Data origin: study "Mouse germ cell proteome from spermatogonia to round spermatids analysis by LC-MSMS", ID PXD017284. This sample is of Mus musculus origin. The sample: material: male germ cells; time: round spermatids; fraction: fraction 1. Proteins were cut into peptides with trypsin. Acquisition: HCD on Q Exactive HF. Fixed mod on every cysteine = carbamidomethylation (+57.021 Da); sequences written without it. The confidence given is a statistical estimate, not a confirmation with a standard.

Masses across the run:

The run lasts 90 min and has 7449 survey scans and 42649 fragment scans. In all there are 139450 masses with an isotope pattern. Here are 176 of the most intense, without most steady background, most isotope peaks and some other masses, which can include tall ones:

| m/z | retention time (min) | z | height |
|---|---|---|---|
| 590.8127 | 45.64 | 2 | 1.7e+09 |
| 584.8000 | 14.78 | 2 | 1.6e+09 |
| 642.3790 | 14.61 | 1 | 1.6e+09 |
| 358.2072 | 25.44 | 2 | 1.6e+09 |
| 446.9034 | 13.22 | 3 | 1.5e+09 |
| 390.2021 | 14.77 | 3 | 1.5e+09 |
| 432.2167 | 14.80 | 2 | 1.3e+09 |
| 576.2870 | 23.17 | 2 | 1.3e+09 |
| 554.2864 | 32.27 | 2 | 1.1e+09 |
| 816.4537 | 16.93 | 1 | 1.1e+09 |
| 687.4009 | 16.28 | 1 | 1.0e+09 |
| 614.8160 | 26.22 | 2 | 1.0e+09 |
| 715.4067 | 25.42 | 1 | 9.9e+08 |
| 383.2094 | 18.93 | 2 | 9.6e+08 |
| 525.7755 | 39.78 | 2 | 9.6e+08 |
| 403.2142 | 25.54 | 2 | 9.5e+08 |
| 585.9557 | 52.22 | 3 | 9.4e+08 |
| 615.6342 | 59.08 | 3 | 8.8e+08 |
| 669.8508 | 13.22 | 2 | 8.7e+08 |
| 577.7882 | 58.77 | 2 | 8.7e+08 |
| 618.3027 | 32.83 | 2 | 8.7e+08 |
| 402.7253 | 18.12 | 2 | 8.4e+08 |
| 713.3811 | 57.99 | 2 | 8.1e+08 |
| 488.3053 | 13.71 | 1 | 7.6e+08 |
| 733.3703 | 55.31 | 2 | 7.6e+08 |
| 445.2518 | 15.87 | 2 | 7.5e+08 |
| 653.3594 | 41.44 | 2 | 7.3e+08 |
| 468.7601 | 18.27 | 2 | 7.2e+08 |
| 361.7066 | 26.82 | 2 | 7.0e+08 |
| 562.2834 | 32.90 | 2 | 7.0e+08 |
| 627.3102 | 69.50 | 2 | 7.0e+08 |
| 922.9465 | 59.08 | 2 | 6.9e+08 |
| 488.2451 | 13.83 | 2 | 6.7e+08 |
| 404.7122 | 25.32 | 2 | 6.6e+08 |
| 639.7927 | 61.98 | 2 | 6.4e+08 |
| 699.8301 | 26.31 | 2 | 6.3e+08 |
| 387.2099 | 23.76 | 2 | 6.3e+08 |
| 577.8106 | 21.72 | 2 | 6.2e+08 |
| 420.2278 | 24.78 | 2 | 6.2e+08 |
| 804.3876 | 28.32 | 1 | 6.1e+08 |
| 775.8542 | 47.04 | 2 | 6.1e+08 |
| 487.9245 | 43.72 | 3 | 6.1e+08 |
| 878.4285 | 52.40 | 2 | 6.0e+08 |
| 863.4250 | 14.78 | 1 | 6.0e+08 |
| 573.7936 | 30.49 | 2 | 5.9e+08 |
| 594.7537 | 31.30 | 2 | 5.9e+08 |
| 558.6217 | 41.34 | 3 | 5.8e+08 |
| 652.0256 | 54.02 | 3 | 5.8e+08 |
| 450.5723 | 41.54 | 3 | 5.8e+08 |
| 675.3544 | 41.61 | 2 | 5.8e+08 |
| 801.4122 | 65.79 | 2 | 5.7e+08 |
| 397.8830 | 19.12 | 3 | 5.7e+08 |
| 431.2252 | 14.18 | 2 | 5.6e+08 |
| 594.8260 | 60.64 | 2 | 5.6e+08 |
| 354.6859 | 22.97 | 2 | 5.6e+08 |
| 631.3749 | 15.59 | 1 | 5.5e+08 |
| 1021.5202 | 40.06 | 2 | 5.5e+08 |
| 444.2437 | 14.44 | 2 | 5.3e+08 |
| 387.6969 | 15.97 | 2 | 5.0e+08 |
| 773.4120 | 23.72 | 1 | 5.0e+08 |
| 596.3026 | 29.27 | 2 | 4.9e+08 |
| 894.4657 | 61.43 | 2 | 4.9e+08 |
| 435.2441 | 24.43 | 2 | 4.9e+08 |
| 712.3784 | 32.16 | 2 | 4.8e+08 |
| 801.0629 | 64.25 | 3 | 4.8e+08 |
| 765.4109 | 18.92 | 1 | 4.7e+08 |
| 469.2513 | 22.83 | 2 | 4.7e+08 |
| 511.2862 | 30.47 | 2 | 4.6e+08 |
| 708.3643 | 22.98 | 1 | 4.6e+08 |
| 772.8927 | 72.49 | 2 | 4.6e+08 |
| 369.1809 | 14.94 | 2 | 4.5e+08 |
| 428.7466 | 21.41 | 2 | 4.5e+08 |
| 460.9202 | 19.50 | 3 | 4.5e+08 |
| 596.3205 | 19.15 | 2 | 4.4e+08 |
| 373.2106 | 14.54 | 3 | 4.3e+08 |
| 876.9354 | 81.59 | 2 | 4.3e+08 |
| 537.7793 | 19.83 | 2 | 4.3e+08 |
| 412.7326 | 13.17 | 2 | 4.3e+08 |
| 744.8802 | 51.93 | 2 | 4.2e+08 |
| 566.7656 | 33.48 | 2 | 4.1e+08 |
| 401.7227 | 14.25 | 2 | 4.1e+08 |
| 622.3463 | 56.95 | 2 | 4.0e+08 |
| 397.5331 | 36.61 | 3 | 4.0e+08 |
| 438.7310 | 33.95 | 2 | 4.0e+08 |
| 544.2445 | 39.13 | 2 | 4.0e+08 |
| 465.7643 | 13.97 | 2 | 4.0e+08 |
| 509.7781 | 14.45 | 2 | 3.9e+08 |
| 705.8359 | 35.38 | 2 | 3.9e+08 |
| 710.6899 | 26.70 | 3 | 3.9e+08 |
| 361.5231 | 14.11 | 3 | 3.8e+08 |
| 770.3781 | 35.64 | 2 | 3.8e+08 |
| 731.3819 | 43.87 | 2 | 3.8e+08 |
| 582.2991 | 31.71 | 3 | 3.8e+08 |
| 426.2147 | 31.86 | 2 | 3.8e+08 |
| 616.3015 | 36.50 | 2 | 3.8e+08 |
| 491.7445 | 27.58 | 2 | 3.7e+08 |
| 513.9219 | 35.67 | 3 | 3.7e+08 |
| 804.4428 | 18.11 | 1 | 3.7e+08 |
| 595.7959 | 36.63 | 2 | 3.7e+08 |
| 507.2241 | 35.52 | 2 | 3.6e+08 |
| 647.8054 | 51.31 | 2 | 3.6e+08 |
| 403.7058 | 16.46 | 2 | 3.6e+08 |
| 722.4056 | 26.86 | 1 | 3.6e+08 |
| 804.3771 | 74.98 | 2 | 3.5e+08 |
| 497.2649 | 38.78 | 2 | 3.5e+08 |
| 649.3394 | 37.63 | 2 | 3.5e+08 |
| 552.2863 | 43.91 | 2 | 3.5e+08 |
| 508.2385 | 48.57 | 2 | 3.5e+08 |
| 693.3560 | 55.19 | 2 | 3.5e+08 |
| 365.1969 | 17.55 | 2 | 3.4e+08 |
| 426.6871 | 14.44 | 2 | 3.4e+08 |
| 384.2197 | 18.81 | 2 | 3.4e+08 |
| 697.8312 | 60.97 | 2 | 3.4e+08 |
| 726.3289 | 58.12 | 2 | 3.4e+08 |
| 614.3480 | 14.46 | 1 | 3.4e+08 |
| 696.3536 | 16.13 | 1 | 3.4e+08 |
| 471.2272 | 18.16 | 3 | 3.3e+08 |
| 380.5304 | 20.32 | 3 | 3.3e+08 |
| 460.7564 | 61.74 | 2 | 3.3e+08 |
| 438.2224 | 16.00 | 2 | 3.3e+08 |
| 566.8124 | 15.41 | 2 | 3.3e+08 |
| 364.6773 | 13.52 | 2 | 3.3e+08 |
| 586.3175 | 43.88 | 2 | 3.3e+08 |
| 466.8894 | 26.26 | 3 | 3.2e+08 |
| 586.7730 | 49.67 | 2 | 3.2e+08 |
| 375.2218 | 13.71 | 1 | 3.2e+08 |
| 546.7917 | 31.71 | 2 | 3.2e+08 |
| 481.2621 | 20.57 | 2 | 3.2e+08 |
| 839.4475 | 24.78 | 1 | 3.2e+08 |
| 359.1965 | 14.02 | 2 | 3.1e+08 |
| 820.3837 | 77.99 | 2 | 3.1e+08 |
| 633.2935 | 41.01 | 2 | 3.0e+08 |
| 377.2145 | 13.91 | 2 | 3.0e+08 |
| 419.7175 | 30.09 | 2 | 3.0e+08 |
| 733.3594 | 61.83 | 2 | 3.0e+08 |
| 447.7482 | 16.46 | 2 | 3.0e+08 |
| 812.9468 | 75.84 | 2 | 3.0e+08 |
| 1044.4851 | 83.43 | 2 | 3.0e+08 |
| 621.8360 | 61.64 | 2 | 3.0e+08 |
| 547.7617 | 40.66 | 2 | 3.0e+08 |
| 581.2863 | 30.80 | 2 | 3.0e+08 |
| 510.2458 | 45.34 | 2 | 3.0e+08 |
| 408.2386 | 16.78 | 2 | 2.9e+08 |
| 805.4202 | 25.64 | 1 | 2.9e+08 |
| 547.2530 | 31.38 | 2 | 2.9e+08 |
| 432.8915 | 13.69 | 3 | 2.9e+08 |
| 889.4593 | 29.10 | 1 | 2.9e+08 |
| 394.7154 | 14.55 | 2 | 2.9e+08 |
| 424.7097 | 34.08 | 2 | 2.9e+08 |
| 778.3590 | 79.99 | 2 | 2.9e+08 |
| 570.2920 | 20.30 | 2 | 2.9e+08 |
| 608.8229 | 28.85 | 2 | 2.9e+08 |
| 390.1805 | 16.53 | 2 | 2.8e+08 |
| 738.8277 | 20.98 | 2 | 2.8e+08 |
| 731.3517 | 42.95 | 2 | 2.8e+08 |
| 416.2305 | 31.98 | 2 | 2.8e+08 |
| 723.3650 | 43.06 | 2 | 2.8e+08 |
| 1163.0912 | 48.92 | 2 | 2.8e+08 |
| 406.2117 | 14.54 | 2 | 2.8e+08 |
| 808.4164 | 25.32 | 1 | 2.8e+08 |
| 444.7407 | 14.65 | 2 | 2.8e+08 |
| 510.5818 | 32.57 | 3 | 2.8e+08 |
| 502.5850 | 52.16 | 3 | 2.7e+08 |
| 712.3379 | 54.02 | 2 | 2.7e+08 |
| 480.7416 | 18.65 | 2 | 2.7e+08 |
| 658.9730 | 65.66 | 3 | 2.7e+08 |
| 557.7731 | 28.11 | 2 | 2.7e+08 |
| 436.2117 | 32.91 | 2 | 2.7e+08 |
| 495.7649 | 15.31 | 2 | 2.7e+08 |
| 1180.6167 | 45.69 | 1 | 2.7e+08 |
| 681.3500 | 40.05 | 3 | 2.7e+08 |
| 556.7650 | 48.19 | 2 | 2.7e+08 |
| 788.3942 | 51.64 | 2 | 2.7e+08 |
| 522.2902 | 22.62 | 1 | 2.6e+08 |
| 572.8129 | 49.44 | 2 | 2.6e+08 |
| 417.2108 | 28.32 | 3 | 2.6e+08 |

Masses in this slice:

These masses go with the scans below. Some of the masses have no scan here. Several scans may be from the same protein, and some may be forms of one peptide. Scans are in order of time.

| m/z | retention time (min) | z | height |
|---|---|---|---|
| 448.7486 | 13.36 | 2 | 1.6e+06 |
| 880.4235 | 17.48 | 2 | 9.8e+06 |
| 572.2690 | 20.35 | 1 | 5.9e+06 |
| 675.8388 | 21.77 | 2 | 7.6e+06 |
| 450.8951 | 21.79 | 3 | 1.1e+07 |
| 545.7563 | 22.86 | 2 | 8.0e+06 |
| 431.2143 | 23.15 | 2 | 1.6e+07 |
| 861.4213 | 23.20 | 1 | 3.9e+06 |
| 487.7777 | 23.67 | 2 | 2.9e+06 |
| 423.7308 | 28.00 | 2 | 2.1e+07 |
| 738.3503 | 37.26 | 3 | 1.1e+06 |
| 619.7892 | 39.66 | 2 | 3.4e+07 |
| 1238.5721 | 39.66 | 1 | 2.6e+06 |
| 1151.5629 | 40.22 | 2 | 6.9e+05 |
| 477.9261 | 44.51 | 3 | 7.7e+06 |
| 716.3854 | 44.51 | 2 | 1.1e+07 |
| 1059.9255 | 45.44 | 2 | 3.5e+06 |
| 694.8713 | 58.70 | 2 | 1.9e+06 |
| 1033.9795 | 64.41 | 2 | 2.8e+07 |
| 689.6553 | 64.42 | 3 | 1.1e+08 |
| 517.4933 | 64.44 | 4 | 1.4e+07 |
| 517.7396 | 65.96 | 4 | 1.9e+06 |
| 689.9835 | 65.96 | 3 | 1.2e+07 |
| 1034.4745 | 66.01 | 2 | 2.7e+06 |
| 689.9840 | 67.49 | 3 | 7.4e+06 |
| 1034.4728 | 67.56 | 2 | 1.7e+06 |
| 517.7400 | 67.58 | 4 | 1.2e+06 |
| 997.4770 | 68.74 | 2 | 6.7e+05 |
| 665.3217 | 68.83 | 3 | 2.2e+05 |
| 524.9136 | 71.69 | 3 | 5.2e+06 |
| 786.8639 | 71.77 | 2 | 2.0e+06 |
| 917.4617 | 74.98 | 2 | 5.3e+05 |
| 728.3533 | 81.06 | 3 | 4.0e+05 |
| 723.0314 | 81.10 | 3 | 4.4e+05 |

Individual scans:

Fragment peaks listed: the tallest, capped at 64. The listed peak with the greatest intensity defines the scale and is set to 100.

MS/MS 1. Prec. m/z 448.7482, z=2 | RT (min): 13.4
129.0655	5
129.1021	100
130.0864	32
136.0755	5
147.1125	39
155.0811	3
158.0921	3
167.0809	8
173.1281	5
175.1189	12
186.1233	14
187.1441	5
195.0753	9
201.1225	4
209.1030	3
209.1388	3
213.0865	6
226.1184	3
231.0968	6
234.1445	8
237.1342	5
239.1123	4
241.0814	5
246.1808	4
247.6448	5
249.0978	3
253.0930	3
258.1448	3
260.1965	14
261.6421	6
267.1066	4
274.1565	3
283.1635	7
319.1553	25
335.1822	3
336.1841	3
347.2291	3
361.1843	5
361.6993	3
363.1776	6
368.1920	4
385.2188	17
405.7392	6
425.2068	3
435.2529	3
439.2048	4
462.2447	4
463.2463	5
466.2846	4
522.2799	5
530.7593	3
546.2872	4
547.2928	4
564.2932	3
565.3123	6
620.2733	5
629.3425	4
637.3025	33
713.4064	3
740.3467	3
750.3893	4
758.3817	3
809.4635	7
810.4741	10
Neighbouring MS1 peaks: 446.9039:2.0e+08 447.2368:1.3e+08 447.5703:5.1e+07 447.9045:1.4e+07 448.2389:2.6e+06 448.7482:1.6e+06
Identified fragments:
147.1125,y1
260.1965,y2
385.2188,b3
522.2799,b4
261.6421,b4++
637.3025,b5
319.1553,b5++
750.3893,b6
129.1021,y1-H2O
130.0864,y1-NH3
368.1920,b3-NH3
620.2733,b5-NH3
Best match: RLDHDLK
Probability correct: 0.98
Close rivals: -
Protein: Armadillo repeat-containing protein 8 (Armc8, Q9DBR3)

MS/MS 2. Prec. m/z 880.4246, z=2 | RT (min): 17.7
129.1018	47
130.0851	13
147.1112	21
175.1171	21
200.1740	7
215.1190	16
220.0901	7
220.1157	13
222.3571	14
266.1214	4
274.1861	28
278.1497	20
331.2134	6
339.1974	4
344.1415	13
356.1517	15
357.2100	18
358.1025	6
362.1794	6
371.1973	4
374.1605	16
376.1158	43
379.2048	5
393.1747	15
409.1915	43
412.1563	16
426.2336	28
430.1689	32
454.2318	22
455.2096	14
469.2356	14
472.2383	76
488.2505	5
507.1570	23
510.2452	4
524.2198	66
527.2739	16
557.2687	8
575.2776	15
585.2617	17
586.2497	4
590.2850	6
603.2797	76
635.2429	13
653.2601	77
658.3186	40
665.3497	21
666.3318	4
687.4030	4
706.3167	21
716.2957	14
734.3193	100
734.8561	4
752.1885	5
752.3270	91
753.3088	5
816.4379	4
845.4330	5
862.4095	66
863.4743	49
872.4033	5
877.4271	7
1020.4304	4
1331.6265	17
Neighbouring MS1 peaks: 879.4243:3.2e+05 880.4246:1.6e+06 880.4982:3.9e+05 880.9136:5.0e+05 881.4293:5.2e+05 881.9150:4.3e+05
Identified fragments: none made
Best match: no reliable match

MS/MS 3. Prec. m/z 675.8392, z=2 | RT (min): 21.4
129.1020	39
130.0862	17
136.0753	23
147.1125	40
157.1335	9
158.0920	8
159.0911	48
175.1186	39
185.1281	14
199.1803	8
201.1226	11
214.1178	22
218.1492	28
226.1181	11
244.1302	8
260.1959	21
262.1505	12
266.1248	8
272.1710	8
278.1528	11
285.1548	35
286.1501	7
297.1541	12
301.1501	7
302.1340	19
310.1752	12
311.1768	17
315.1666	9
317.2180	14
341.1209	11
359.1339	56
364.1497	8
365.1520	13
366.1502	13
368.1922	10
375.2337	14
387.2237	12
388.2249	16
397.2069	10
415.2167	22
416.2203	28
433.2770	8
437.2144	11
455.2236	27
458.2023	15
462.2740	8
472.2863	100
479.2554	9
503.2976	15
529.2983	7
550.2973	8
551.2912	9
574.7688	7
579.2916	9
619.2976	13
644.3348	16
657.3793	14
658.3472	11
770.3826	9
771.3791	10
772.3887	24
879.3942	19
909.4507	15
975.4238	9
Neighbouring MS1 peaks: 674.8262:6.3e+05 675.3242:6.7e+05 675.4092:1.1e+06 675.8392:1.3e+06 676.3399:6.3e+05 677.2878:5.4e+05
Identified fragments:
175.1186,y1
262.1505,y2
375.2337,y3
472.2863,y4
644.3348,y6
772.3887,y7
909.4507,y8
619.2976,y12++
185.1281,b2
579.2916,b6
879.3942,b9
158.0920,y1-NH3
574.7688,y11-H2O++
157.1335,a2
551.2912,a6
266.1248,internal GAH
Best match: IAEGAHQGDPLSR
Probability correct: 0.99
Close rivals: -
Protein: N-acetyl-D-glucosamine kinase (Nagk, Q9QZ08)

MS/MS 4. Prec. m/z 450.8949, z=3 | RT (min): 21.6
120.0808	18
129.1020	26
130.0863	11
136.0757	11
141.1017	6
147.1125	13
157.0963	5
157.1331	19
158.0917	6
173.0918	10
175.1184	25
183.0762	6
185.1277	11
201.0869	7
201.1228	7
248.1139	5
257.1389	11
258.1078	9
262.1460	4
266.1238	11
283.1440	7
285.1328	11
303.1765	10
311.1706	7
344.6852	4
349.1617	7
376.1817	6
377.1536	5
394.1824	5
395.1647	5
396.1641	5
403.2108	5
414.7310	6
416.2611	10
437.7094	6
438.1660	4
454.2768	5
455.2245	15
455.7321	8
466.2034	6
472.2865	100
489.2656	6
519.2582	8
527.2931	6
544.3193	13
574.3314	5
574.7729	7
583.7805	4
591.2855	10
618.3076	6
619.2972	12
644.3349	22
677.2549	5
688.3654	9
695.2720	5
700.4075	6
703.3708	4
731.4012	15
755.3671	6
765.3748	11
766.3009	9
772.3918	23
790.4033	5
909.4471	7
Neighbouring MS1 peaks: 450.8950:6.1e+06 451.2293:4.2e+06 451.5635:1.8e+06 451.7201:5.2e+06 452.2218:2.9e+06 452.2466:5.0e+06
Same neutral mass as scan 3, at another charge and at about the same time. Shared peaks include scan 3's b2, y1, y4, y6, y7, y8 and y12++.
Identified fragments:
175.1184,y1
472.2865,y4
644.3349,y6
772.3918,y7
909.4471,y8
455.2245,y8++
519.2582,y10++
583.7805,y11++
619.2972,y12++
185.1277,b2
158.0917,y1-NH3
454.2768,y4-H2O
755.3671,y7-NH3
574.7729,y11-H2O++
157.1331,a2
173.0918,internal AE-CO
183.0762,internal AE-H2O
201.0869,internal AE
201.1228,internal LS
258.1078,internal AEG
266.1238,internal HQ
394.1824,internal GAHQ
395.1647,internal EGAH
Best match: IAEGAHQGDPLSR
Probability correct: 0.99
Close rivals: -
Protein: N-acetyl-D-glucosamine kinase (Nagk, Q9QZ08)
Further peaks fit a co-eluting peptide: HFELGGDK, 2+, precursor 451.72. Ions: y1 147.1125, b2 285.1328, y4 376.1817, y5 489.2656, y6 618.3076, y7 765.3748

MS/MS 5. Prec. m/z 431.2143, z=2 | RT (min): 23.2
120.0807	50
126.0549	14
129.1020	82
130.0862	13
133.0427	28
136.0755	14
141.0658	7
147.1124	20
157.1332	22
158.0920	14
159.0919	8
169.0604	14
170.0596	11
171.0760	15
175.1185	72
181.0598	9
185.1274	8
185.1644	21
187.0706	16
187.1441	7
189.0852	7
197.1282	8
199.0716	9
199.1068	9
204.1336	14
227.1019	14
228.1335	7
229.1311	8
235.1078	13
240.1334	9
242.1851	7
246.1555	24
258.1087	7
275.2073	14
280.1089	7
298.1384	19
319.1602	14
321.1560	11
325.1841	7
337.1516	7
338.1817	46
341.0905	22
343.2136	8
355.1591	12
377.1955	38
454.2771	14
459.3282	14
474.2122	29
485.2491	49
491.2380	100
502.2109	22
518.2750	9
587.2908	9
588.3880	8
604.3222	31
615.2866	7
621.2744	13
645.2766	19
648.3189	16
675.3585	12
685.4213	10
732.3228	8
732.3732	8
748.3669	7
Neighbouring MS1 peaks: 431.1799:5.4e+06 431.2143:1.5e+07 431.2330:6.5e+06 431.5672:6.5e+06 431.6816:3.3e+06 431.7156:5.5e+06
Identified fragments:
175.1185,y1
246.1555,y2
377.1955,y3
491.2380,y4
604.3222,y5
675.3585,y6
338.1817,y6++
732.3732,y7
187.0706,b2
258.1087,b3
158.0920,y1-NH3
229.1311,y2-NH3
474.2122,y4-NH3
587.2908,y5-NH3
169.0604,b2-H2O
Best match: EGALNMAR
Probability correct: 0.99
Close rivals: -
Protein: MYG1 exonuclease (Myg1, Q9JK81)

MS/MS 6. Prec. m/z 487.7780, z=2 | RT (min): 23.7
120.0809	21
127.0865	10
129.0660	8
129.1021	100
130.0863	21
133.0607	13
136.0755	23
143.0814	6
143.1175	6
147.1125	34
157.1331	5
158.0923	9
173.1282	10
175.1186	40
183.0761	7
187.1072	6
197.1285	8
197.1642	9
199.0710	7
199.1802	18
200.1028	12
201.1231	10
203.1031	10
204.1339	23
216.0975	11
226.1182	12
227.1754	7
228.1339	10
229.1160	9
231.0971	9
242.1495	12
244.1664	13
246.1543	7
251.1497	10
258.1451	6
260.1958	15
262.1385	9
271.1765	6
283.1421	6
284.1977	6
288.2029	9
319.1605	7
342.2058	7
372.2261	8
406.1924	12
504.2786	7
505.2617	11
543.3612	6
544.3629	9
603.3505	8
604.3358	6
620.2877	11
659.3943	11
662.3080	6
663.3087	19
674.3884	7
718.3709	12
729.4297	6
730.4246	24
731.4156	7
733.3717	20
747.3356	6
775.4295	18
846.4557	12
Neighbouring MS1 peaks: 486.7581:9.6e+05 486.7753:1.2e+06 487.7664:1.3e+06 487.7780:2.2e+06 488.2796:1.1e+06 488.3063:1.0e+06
Identified fragments:
147.1125,y1
204.1339,y2
319.1605,y3
406.1924,y4
505.2617,y5
620.2877,y6
733.3717,y7
846.4557,y8
129.1021,y1-H2O
130.0863,y1-NH3
187.1072,y2-NH3
Best match: KLLDVSDGK
Probability correct: 0.99
Close rivals: -
Protein: Transcription elongation factor A protein 2 (Tcea2, Q9QVN7)

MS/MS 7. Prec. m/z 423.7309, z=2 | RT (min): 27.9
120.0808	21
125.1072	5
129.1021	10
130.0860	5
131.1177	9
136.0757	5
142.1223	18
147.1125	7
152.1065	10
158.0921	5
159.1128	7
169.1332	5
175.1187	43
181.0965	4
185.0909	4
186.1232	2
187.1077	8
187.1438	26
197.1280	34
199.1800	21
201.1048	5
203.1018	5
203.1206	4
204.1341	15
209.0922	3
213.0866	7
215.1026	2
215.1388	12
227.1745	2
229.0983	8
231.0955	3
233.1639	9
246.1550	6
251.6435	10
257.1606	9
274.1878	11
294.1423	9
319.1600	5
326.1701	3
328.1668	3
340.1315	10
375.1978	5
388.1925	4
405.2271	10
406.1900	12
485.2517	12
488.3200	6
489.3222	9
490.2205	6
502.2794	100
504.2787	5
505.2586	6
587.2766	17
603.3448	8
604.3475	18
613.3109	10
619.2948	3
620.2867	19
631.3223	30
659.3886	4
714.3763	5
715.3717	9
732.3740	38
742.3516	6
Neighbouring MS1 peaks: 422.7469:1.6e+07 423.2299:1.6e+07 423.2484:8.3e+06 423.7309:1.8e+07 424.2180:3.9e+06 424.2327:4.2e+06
Compared with scan 6, this peptide measures about 128.09 Da lighter. The peaks in common include that scan's y1, y2, y3, y4, y5 and y6.
Identified fragments:
147.1125,y1
204.1341,y2
319.1600,y3
406.1900,y4
505.2586,y5
620.2867,y6
227.1745,b2
129.1021,y1-H2O
130.0860,y1-NH3
186.1232,y2-H2O
187.1077,y2-NH3
199.1800,a2
Best match: LLDVSDGK
Probability correct: 0.90
Close rivals: LTEPMVR as its M+1 isotope, 0.05
Protein: Transcription elongation factor A protein 2 (Tcea2, Q9QVN7)

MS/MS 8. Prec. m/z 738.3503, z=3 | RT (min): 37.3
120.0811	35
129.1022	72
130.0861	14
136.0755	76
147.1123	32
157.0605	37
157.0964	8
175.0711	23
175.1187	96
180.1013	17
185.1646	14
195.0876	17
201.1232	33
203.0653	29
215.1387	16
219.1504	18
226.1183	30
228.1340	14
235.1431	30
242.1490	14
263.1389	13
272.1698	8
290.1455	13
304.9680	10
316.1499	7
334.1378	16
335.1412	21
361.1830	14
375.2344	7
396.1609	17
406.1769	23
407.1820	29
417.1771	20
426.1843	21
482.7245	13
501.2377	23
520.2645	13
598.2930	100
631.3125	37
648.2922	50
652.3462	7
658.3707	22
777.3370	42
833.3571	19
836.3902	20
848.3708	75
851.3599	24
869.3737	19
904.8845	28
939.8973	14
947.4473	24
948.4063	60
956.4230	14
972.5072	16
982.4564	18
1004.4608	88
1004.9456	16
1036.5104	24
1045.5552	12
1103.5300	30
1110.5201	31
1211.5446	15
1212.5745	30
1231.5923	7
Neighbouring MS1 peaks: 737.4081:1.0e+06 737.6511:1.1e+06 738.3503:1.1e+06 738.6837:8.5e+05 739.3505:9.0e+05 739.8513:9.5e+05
Identified fragments:
175.1187,y1
290.1455,y2
361.1830,y3
648.2922,y6
777.3370,y7
848.3708,y8
947.4473,y9
1004.4608,y10
1103.5300,y11
1231.5923,y12
195.0876,b2
396.1609,b4
869.3737,b9
982.4564,b10
1110.5201,b11
851.3599,b9-H2O
426.1843,b9-H2O++
482.7245,b10-H2O++
228.1340,internal GVA
Best match: GHNSPSSTTLQVGVAEGTEADR
Probability correct: 0.99
Close rivals: -
Protein: Multiple ankyrin repeats single KH domain binding protein 3 (Maskbp3, F6RUI8)

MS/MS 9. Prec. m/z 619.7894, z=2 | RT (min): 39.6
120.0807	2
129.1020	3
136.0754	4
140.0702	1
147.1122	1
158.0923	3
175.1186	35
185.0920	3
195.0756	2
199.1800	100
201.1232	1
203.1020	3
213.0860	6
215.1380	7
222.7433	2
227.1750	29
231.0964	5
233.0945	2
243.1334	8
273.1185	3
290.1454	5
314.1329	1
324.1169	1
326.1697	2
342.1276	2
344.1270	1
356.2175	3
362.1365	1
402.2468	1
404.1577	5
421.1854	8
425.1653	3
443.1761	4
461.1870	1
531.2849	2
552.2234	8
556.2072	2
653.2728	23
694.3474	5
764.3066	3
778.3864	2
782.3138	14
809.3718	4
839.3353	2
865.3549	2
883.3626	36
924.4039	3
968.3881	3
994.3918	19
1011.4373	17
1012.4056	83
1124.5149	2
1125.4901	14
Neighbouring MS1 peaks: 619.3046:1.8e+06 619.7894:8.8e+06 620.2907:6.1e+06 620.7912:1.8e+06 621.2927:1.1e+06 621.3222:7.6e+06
Identified fragments:
175.1186,y1
290.1454,y2
421.1854,y3
552.2234,y4
653.2728,y5
782.3138,y6
883.3626,y7
1012.4056,y8
1125.4901,y9
227.1750,b2
356.2175,b3
158.0923,y1-NH3
273.1185,y2-NH3
404.1577,y3-NH3
764.3066,y6-H2O
865.3549,y7-H2O
994.3918,y8-H2O
199.1800,a2
203.1020,internal ET-CO
213.0860,internal ET-H2O
215.1380,internal IE-CO
231.0964,internal ET
233.0945,internal TM
243.1334,internal IE
344.1270,internal ETM-H2O
362.1365,internal ETM
461.1870,internal ETET
Best match: IIETETMMDR
Probability correct: 0.99
Close rivals: -
Protein: Armadillo repeat-containing protein 8 (Armc8, Q9DBR3)

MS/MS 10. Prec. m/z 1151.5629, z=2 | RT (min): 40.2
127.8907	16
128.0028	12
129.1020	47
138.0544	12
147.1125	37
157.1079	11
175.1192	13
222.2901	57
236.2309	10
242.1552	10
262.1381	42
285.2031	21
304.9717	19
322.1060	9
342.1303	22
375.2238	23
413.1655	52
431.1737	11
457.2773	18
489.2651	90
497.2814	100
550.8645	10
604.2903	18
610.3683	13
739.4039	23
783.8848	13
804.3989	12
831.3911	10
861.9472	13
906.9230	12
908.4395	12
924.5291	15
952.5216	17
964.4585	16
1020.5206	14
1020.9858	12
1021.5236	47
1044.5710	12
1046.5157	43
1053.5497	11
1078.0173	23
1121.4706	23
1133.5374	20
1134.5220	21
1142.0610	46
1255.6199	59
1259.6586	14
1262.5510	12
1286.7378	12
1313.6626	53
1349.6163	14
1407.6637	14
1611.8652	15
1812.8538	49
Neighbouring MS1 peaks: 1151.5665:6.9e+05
Identified fragments: none made
Best match: unassigned

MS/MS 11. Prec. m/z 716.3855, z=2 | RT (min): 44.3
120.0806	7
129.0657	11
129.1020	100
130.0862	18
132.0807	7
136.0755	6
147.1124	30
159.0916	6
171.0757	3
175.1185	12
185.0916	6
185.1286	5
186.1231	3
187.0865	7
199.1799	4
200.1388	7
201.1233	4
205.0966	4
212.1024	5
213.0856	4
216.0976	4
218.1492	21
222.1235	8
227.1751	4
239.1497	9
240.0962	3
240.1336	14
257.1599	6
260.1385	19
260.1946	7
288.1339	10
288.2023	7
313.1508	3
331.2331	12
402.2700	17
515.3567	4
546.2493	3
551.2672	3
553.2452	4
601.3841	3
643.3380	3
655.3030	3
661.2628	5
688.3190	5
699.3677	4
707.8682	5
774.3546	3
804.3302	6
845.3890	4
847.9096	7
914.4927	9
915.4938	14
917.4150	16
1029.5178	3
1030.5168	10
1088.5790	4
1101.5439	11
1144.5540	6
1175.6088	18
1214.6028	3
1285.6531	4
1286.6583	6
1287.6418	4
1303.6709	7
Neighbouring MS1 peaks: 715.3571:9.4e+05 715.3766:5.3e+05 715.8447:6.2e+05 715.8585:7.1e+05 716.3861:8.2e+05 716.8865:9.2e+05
Identified fragments:
147.1124,y1
218.1492,y2
331.2331,y3
402.2700,y4
515.3567,y5
1088.5790,y10
1175.6088,y11
1303.6709,y12
257.1599,b2
546.2493,b5
804.3302,b7
917.4150,b8
1030.5168,b9
1101.5439,b10
551.2672,b10++
1214.6028,b11
1285.6531,b12
643.3380,b12++
129.1020,y1-H2O
130.0862,y1-NH3
200.1388,y2-H2O
201.1233,y2-NH3
1286.6583,y12-NH3
239.1497,b2-H2O
240.1336,b2-NH3
707.8682,precursor-NH3++
185.1286,internal IA
199.1799,internal LI-CO
216.0976,internal QS
227.1751,internal LI
Best match: KQSSDEELIALAK
Probability correct: 0.99
Close rivals: -
Protein: Transcription elongation factor A protein 2 (Tcea2, Q9QVN7)

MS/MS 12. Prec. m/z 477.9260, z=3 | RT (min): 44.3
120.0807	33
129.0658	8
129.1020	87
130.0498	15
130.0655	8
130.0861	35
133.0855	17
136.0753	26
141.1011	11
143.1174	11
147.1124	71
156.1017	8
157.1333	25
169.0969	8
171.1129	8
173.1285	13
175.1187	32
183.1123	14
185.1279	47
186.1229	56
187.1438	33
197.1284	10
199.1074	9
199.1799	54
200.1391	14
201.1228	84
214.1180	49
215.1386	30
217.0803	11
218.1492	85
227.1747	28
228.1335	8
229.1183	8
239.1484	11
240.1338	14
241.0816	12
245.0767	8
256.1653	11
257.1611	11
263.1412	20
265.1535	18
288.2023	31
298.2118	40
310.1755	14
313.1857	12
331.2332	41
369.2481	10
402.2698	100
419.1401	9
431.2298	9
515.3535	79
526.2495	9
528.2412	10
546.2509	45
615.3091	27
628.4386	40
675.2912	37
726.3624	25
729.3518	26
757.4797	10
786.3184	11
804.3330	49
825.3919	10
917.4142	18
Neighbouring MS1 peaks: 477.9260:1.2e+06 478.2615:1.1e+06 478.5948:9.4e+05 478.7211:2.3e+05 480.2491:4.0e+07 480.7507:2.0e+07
Same neutral mass as scan 11, in a different charge state and at about the same time. Shared peaks include scan 11's b5, b7, b8, y1, y2, y3, y4 and y5.
Identified fragments:
147.1124,y1
218.1492,y2
331.2332,y3
402.2698,y4
515.3535,y5
628.4386,y6
757.4797,y7
257.1611,b2
546.2509,b5
675.2912,b6
804.3330,b7
917.4142,b8
129.1020,y1-H2O
130.0861,y1-NH3
200.1391,y2-H2O
201.1228,y2-NH3
239.1484,b2-H2O
240.1338,b2-NH3
120.0807,b2-H2O++
528.2412,b5-H2O
786.3184,b7-H2O
157.1333,internal IA-CO
185.1279,internal IA
199.1799,internal LI-CO
217.0803,internal DE-CO
227.1747,internal LI
245.0767,internal DE
256.1653,internal ALA
298.2118,internal LIA
369.2481,internal IALA
419.1401,internal SSDE
Best match: KQSSDEELIALAK
Probability correct: 0.99
Close rivals: -
Protein: Transcription elongation factor A protein 2 (Tcea2, Q9QVN7)

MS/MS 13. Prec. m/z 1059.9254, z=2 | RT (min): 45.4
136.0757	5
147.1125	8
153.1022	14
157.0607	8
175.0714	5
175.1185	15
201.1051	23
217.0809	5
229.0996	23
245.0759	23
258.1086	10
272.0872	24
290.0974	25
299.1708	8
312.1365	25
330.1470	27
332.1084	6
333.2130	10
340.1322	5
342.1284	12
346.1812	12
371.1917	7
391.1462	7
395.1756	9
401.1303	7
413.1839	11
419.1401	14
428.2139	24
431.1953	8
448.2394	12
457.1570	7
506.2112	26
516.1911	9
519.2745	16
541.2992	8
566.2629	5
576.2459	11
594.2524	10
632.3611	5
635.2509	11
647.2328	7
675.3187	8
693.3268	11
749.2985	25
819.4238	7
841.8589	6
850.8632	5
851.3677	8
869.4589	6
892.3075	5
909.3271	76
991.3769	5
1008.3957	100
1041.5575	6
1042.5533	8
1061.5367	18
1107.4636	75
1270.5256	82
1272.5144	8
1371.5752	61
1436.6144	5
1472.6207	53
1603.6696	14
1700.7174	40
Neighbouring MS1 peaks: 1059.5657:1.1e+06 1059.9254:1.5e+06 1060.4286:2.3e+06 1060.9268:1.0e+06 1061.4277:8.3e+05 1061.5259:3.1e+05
Identified fragments:
175.1185,y1
346.1812,y3
506.2112,y4
635.2509,y5
749.2985,y6
909.3271,y7
1008.3957,y8
1107.4636,y9
1270.5256,y10
1371.5752,y11
1472.6207,y12
1603.6696,y13
1700.7174,y14
850.8632,y14++
175.0714,b2
290.0974,b3
419.1401,b4
516.1911,b5
647.2328,b6
892.3075,y7-NH3
991.3769,y8-NH3
841.8589,y14-H2O++
157.0607,b2-H2O
272.0872,b3-H2O
401.1303,b4-H2O
391.1462,a4
201.1051,internal PM-CO
217.0809,internal DE-CO
229.0996,internal PM
245.0759,internal DE
312.1365,internal PMT-H2O
330.1470,internal PMT
332.1084,internal SDE
342.1284,internal DEP
431.1953,internal PMTT
693.3268,internal PMTTYV
136.0757,immonium Y
851.3677,y14++ 13C
Best match: SSDEPMTTYVVCNECGNR
Probability correct: 0.99
Close rivals: -
Protein: Transcription elongation factor A protein 2 (Tcea2, Q9QVN7)

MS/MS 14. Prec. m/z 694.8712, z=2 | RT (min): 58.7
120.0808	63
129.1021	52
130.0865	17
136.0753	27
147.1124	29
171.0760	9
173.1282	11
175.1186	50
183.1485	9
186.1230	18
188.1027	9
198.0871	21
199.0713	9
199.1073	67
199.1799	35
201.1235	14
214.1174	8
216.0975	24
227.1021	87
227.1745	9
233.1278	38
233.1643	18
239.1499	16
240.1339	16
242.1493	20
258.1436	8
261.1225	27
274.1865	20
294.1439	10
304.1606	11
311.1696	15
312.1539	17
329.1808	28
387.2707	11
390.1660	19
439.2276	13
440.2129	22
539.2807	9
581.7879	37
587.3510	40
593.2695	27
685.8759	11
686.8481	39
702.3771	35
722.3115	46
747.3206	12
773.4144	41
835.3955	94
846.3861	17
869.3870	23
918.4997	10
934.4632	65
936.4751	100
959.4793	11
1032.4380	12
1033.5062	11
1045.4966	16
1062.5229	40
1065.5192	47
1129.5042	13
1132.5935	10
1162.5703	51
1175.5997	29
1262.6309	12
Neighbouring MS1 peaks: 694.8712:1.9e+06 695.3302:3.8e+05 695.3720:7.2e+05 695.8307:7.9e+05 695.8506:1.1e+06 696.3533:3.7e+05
Identified fragments:
175.1186,y1
274.1865,y2
387.2707,y3
587.3510,y5
702.3771,y6
773.4144,y7
936.4751,y8
1065.5192,y9
1162.5703,y10
581.7879,y10++
227.1745,b2
199.1799,a2
390.1660,internal PEY
136.0753,immonium Y
Best match: LLPEYAN[+0.9840]AEIVR
Probability correct: 0.99
Close rivals: -
Protein: MYG1 exonuclease (Myg1, Q9JK81)

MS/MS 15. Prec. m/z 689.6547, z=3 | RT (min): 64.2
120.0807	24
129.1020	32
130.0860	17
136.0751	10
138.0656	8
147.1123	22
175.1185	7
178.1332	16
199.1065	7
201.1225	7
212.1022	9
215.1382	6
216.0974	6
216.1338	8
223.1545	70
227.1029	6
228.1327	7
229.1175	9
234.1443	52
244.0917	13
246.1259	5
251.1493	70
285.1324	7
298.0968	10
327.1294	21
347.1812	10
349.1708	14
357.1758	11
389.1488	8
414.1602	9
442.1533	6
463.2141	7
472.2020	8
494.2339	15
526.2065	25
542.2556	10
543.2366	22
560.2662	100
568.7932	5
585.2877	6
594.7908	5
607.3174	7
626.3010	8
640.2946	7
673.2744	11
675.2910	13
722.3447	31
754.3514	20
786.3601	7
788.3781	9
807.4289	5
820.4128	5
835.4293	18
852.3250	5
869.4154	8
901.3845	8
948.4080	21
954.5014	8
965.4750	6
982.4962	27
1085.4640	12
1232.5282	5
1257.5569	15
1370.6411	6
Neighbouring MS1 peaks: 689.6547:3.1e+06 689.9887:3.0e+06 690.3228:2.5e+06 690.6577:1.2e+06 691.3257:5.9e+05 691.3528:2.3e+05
Identified fragments:
147.1123,y1
234.1443,y2
349.1708,y3
463.2141,y4
560.2662,y5
675.2910,y6
788.3781,y7
948.4080,y8
1085.4640,y9
543.2366,y9++
1232.5282,y10
251.1493,b2
494.2339,b4
607.3174,b5
722.3447,b6
835.4293,b7
982.4962,b8
640.2946,b10++
754.3514,b12++
129.1020,y1-H2O
130.0860,y1-NH3
216.1338,y2-H2O
542.2556,y5-H2O
347.1812,b3-H2O
965.4750,b8-NH3
223.1545,a2
807.4289,a7
954.5014,a8
201.1225,internal ID-CO
212.1022,internal PN
216.0974,internal NE-CO
228.1327,internal LN
229.1175,internal ID
244.0917,internal NE
285.1324,internal FH
298.0968,internal HC
327.1294,internal DPN
357.1758,internal LNE
389.1488,internal CID
414.1602,internal PNDS
442.1533,internal DPND
472.2020,internal NEID
526.2065,internal HCID
120.0807,immonium F
Best match: HLNEIDLFHCIDPNDSK
Probability correct: 0.99
Close rivals: -
Protein: Prostaglandin E synthase 3 (Ptges3, Q9R0Q7)

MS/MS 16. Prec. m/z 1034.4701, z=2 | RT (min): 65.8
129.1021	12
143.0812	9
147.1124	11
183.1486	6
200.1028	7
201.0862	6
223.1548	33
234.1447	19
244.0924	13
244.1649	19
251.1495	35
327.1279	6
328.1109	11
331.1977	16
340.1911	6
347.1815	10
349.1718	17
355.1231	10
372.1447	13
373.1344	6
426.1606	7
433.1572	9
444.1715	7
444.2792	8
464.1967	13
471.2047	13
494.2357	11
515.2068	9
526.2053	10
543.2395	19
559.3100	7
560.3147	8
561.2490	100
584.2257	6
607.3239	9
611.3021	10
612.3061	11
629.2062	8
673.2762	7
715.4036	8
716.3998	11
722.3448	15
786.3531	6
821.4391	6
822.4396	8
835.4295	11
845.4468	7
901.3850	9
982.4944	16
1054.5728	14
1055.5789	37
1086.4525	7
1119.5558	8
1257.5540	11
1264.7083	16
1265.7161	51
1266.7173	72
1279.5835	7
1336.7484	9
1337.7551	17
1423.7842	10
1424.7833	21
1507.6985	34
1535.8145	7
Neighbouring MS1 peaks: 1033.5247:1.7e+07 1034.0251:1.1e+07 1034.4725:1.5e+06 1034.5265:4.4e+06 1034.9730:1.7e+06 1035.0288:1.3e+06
Relative to scan 15, this peptide measures about 0.98 Da heavier. Shared peaks include that scan's b4, b5, b6, b7, b8, y1, y2 and y3. Shifted by that mass: scan 15's y4 to 464.1967, y5 to 561.2490, y9 to 1086.4525.
Identified fragments:
147.1124,y1
234.1447,y2
349.1718,y3
464.1967,y4
561.2490,y5
1086.4525,y9
251.1495,b2
494.2357,b4
607.3239,b5
722.3448,b6
835.4295,b7
982.4944,b8
1119.5558,b9
1279.5835,b10
1507.6985,b12
129.1021,y1-H2O
543.2395,y5-H2O
347.1815,b3-H2O
223.1548,a2
328.1109,internal DPN[+0.9840]
526.2053,internal HCID
Best match: HLNEIDLFHCIDPN[+0.9840]DSK
Probability correct: 0.99
Close rivals: -
Protein: Prostaglandin E synthase 3 (Ptges3, Q9R0Q7)

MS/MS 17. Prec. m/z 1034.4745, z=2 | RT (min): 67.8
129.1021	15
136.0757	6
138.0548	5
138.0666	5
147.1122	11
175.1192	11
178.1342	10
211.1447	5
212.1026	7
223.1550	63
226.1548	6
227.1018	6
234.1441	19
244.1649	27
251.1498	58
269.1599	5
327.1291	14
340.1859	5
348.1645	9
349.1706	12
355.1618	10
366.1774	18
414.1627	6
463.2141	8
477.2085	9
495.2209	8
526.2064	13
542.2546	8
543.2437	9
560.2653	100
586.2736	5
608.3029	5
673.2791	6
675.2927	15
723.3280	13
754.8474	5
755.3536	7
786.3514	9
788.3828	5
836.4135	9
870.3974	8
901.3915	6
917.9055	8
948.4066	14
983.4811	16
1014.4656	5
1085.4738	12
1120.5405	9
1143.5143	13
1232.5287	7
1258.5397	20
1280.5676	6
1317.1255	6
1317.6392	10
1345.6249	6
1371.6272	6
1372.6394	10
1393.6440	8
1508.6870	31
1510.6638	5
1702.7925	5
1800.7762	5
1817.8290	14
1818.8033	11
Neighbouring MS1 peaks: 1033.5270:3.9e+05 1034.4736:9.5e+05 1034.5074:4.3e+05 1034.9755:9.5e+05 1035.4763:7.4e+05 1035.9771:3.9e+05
Same precursor as scan 16, but 2 min later. A modification may sit on another residue here, which would move the fragments between the two sites. Recurring here: scan 16's b2, y1, y2 and y3.
Identified fragments:
147.1122,y1
234.1441,y2
349.1706,y3
463.2141,y4
560.2653,y5
675.2927,y6
788.3828,y7
948.4066,y8
1085.4738,y9
543.2437,y9++
1232.5287,y10
1345.6249,y11
1702.7925,y14
251.1498,b2
366.1774,b3
495.2209,b4
608.3029,b5
723.3280,b6
836.4135,b7
983.4811,b8
1120.5405,b9
1280.5676,b10
1393.6440,b11
1508.6870,b12
754.8474,b12++
917.9055,b15++
129.1021,y1-H2O
542.2546,y5-H2O
1800.7762,y15-NH3
348.1645,b3-H2O
477.2085,b4-H2O
223.1550,a2
212.1026,internal PN
327.1291,internal DPN
414.1627,internal PNDS
526.2064,internal HCID
755.3536,b12++ 13C
Best match: HLN[+0.9840]EIDLFHCIDPNDSK
Probability correct: 0.99
Close rivals: -
Protein: Prostaglandin E synthase 3 (Ptges3, Q9R0Q7)

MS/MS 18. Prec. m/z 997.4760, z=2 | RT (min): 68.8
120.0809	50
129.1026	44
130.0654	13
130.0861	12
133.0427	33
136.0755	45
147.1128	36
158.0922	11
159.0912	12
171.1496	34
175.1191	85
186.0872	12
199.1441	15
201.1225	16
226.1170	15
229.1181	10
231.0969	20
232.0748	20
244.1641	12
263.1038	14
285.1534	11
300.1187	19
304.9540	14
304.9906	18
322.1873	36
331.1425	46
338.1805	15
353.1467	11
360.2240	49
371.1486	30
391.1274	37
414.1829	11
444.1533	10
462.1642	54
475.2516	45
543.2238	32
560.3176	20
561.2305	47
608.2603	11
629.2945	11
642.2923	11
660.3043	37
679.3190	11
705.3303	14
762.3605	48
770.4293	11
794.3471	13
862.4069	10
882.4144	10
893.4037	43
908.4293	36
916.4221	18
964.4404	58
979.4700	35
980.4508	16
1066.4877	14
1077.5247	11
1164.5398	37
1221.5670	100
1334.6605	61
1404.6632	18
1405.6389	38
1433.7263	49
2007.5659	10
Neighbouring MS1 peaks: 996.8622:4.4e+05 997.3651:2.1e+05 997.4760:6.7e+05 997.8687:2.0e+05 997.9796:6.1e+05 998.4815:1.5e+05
Identified fragments:
147.1128,y1
360.2240,y3
475.2516,y4
705.3303,y6
762.3605,y7
893.4037,y8
964.4404,y9
1077.5247,y10
1164.5398,y11
1221.5670,y12
1334.6605,y13
1433.7263,y14
231.0969,b2
391.1274,b3
462.1642,b4
561.2305,b5
660.3043,b6
129.1026,y1-H2O
130.0861,y1-NH3
444.1533,b4-H2O
543.2238,b5-H2O
642.2923,b6-H2O
171.1496,internal VV-CO
199.1441,internal VV
201.1225,internal SL
232.0748,internal CA
331.1425,internal CAV
133.0427,immonium C(cam)
Best match: TECAVVLGSLAMGTEN[+0.9840]NVK
Probability correct: 0.95
Close rivals: -
Protein: Armadillo repeat-containing protein 8 (Armc8, Q9DBR3)

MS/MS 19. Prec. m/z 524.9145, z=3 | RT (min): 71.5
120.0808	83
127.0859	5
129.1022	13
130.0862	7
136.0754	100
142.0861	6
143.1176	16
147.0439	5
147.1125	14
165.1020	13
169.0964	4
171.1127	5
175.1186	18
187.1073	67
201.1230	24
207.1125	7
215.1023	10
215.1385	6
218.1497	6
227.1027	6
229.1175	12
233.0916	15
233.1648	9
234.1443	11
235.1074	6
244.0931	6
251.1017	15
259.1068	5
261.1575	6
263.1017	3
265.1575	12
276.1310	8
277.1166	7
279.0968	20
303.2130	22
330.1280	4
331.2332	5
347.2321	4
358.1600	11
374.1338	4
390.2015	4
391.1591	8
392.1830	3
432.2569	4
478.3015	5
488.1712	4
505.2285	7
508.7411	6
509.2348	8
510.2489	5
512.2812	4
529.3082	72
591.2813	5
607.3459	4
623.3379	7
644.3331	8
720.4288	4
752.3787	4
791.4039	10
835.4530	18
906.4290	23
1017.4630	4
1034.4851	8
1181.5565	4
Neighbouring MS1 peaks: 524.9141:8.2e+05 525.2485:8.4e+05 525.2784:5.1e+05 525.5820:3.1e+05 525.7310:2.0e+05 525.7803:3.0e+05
Identified fragments:
175.1186,y1
303.2130,y2
432.2569,y3
529.3082,y4
265.1575,y4++
644.3331,y5
791.4039,y6
906.4290,y7
1034.4851,y8
1181.5565,y9
591.2813,y9++
279.0968,b2
392.1830,b3
512.2812,y4-NH3
1017.4630,y8-NH3
508.7411,y8-H2O++
509.2348,y8-NH3++
251.1017,a2
201.1230,internal DI-CO
227.1027,internal PE
229.1175,internal DI
233.1648,internal IF-CO
235.1074,internal DF-CO
244.0931,internal QD
261.1575,internal IF
263.1017,internal DF
276.1310,internal FQ
391.1591,internal FQD
120.0808,immonium F
136.0754,immonium Y
Best match: YDIFQDFDPEKR
Probability correct: 0.99
Close rivals: -
Protein: Cytoplasmic dynein 2 light intermediate chain 1 (Dync2li1, Q8K0T2)

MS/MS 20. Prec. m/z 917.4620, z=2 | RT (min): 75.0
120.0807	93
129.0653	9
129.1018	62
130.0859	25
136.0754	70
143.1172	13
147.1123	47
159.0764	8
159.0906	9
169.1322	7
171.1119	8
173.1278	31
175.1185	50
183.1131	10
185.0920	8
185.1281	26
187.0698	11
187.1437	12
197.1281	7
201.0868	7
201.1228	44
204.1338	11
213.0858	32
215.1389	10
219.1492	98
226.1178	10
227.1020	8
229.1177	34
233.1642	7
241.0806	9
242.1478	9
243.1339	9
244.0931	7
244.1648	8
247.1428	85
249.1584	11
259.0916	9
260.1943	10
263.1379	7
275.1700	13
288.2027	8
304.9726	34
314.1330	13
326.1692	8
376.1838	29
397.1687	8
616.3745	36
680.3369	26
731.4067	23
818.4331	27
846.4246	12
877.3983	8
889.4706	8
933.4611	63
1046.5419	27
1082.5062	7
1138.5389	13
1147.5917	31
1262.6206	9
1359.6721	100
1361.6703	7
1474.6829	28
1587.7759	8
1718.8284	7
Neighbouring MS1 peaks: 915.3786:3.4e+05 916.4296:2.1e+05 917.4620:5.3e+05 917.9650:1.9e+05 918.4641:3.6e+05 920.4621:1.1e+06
Identified fragments:
175.1185,y1
288.2027,y2
616.3745,y6
731.4067,y7
846.4246,y8
933.4611,y9
1046.5419,y10
1147.5917,y11
1262.6206,y12
1359.6721,y13
680.3369,y13++
1474.6829,y14
1587.7759,y15
247.1428,b2
219.1492,a2
143.1172,internal VA-CO
159.0764,internal GT
171.1119,internal VA
173.1278,internal LS-CO
183.1131,internal LS-H2O
185.0920,internal DP-CO
185.1281,internal AL
187.1437,internal TL-CO
197.1281,internal TL-H2O
201.1228,internal LS
213.0858,internal DP
215.1389,internal TL
229.1177,internal LD
314.1330,internal PN[+0.9840]T
326.1692,internal LDP
376.1838,internal FLD
120.0807,immonium F
Best match: VFLDPN[+0.9840]TLSDDGTVALR
Probability correct: 0.99
Close rivals: -
Protein: Prolyl endopeptidase (Prep, Q9QUR6)

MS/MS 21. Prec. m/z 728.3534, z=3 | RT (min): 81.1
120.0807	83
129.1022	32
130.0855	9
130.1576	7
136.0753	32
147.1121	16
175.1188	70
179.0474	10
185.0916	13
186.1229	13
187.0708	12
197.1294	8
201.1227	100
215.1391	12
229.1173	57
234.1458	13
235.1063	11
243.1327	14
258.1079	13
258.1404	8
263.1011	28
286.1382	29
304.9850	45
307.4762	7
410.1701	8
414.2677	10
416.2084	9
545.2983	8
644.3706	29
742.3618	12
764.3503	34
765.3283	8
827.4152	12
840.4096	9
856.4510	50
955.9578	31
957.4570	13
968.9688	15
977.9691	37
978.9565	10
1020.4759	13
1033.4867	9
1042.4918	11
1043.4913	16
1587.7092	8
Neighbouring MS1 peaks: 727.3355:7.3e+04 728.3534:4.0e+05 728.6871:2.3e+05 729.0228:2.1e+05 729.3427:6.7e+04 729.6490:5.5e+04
Identified fragments:
175.1188,y1
545.2983,y4
644.3706,y5
856.4510,y7
742.3618,y12++
977.9691,y17++
1042.4918,y18++
229.1173,b2
286.1382,b3
840.4096,y14-H2O++
968.9688,y17-H2O++
1033.4867,y18-H2O++
201.1227,a2
258.1404,a3
187.0708,internal EG
197.1294,internal TL-H2O
215.1391,internal TL
235.1063,internal AY
243.1327,internal EL
258.1079,internal EGA
136.0753,immonium Y
Best match: VEGAETLAYLIEPDVELQR and a calcium ion in place of two protons (+37.947 Da), position not fixed by the fragments
Probability correct: 0.40
Close rivals: -
Protein: Armadillo repeat-containing protein 8 (Armc8, Q9DBR3), if the peptide is right

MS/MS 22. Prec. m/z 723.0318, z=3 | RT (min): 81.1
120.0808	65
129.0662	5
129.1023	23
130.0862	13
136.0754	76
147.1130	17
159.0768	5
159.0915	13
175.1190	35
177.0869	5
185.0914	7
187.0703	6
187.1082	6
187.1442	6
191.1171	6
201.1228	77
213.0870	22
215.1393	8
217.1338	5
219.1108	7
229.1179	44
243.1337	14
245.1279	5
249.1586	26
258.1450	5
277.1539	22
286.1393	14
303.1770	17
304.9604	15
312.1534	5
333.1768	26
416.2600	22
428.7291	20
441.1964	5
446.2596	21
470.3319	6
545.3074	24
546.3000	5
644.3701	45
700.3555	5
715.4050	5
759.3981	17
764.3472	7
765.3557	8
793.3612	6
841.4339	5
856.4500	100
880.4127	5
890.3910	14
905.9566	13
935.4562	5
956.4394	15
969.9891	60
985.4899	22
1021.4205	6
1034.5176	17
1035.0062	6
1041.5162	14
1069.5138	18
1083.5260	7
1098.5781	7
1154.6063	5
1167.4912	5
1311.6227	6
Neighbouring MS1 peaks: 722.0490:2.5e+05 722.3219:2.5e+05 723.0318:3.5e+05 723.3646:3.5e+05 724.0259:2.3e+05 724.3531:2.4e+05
Identified fragments: none made
Best match: unknown

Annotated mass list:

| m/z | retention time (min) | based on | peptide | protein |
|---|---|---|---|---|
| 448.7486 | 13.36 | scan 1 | RLDHDLK | Armc8 |
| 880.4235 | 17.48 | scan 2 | unassigned | - |
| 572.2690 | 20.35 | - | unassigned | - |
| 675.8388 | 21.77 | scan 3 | IAEGAHQGDPLSR | Nagk |
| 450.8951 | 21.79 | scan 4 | IAEGAHQGDPLSR | Nagk |
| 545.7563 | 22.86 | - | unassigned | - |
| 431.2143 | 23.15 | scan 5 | EGALNMAR | Myg1 |
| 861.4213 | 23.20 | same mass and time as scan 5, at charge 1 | EGALNMAR | Myg1 |
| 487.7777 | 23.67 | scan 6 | KLLDVSDGK | Tcea2 |
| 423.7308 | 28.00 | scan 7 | LLDVSDGK | Tcea2 |
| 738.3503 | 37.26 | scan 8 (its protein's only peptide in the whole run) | GHNSPSSTTLQVGVAEGTEADR | Maskbp3 (rests on one peptide) |
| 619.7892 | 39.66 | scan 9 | IIETETMMDR | Armc8 |
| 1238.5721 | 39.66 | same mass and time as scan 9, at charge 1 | IIETETMMDR | Armc8 |
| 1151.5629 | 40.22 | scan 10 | unassigned | - |
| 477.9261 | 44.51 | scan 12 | KQSSDEELIALAK | Tcea2 |
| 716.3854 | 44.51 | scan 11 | KQSSDEELIALAK | Tcea2 |
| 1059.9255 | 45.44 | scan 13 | SSDEPMTTYVVCNECGNR | Tcea2 |
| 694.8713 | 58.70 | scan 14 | LLPEYAN[+0.9840]AEIVR | Myg1 |
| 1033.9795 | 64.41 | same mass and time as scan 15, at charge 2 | HLNEIDLFHCIDPNDSK | Ptges3 |
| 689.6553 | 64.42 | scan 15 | HLNEIDLFHCIDPNDSK | Ptges3 |
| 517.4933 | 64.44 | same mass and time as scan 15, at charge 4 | HLNEIDLFHCIDPNDSK | Ptges3 |
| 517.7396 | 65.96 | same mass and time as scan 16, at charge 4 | HLNEIDLFHCIDPN[+0.9840]DSK | Ptges3 |
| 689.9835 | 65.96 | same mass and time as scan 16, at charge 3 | HLNEIDLFHCIDPN[+0.9840]DSK | Ptges3 |
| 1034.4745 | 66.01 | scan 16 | HLNEIDLFHCIDPN[+0.9840]DSK | Ptges3 |
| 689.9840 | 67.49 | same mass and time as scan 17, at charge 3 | HLN[+0.9840]EIDLFHCIDPNDSK | Ptges3 |
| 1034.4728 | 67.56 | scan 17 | HLN[+0.9840]EIDLFHCIDPNDSK | Ptges3 |
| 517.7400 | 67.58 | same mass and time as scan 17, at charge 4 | HLN[+0.9840]EIDLFHCIDPNDSK | Ptges3 |
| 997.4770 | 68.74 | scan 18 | TECAVVLGSLAMGTEN[+0.9840]NVK | Armc8 |
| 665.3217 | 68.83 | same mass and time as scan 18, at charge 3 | TECAVVLGSLAMGTEN[+0.9840]NVK | Armc8 |
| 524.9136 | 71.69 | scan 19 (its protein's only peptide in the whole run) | YDIFQDFDPEKR | Dync2li1 (rests on one peptide) |
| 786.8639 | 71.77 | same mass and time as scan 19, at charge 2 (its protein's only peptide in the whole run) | YDIFQDFDPEKR | Dync2li1 (rests on one peptide) |
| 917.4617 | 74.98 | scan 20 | VFLDPN[+0.9840]TLSDDGTVALR | Prep |
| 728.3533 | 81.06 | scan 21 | VEGAETLAYLIEPDVELQR with a calcium ion in place of two protons (+37.947 Da) (unlocalised) (only a guess) | Armc8, if the peptide is right |
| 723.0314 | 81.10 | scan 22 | unassigned | - |

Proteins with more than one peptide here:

- Scans 1, 9 and 18: 3 peptides of Armadillo repeat-containing protein 8 (Armc8, Q9DBR3). These scans cover residues 81-99, 346-352 and 379-388 of its 673 residues. Scan 21 may belong here too.
- Scans 5 and 14: 2 peptides of MYG1 exonuclease (Myg1, Q9JK81). These scans cover residues 66-77 and 355-362 of its 380 residues.
- Scans 6, 7, 11, 12 and 13: 4 peptides of Transcription elongation factor A protein 2 (Tcea2, Q9QVN7). These scans cover residues 57-69, 77-85 and 278-295 of its 299 residues.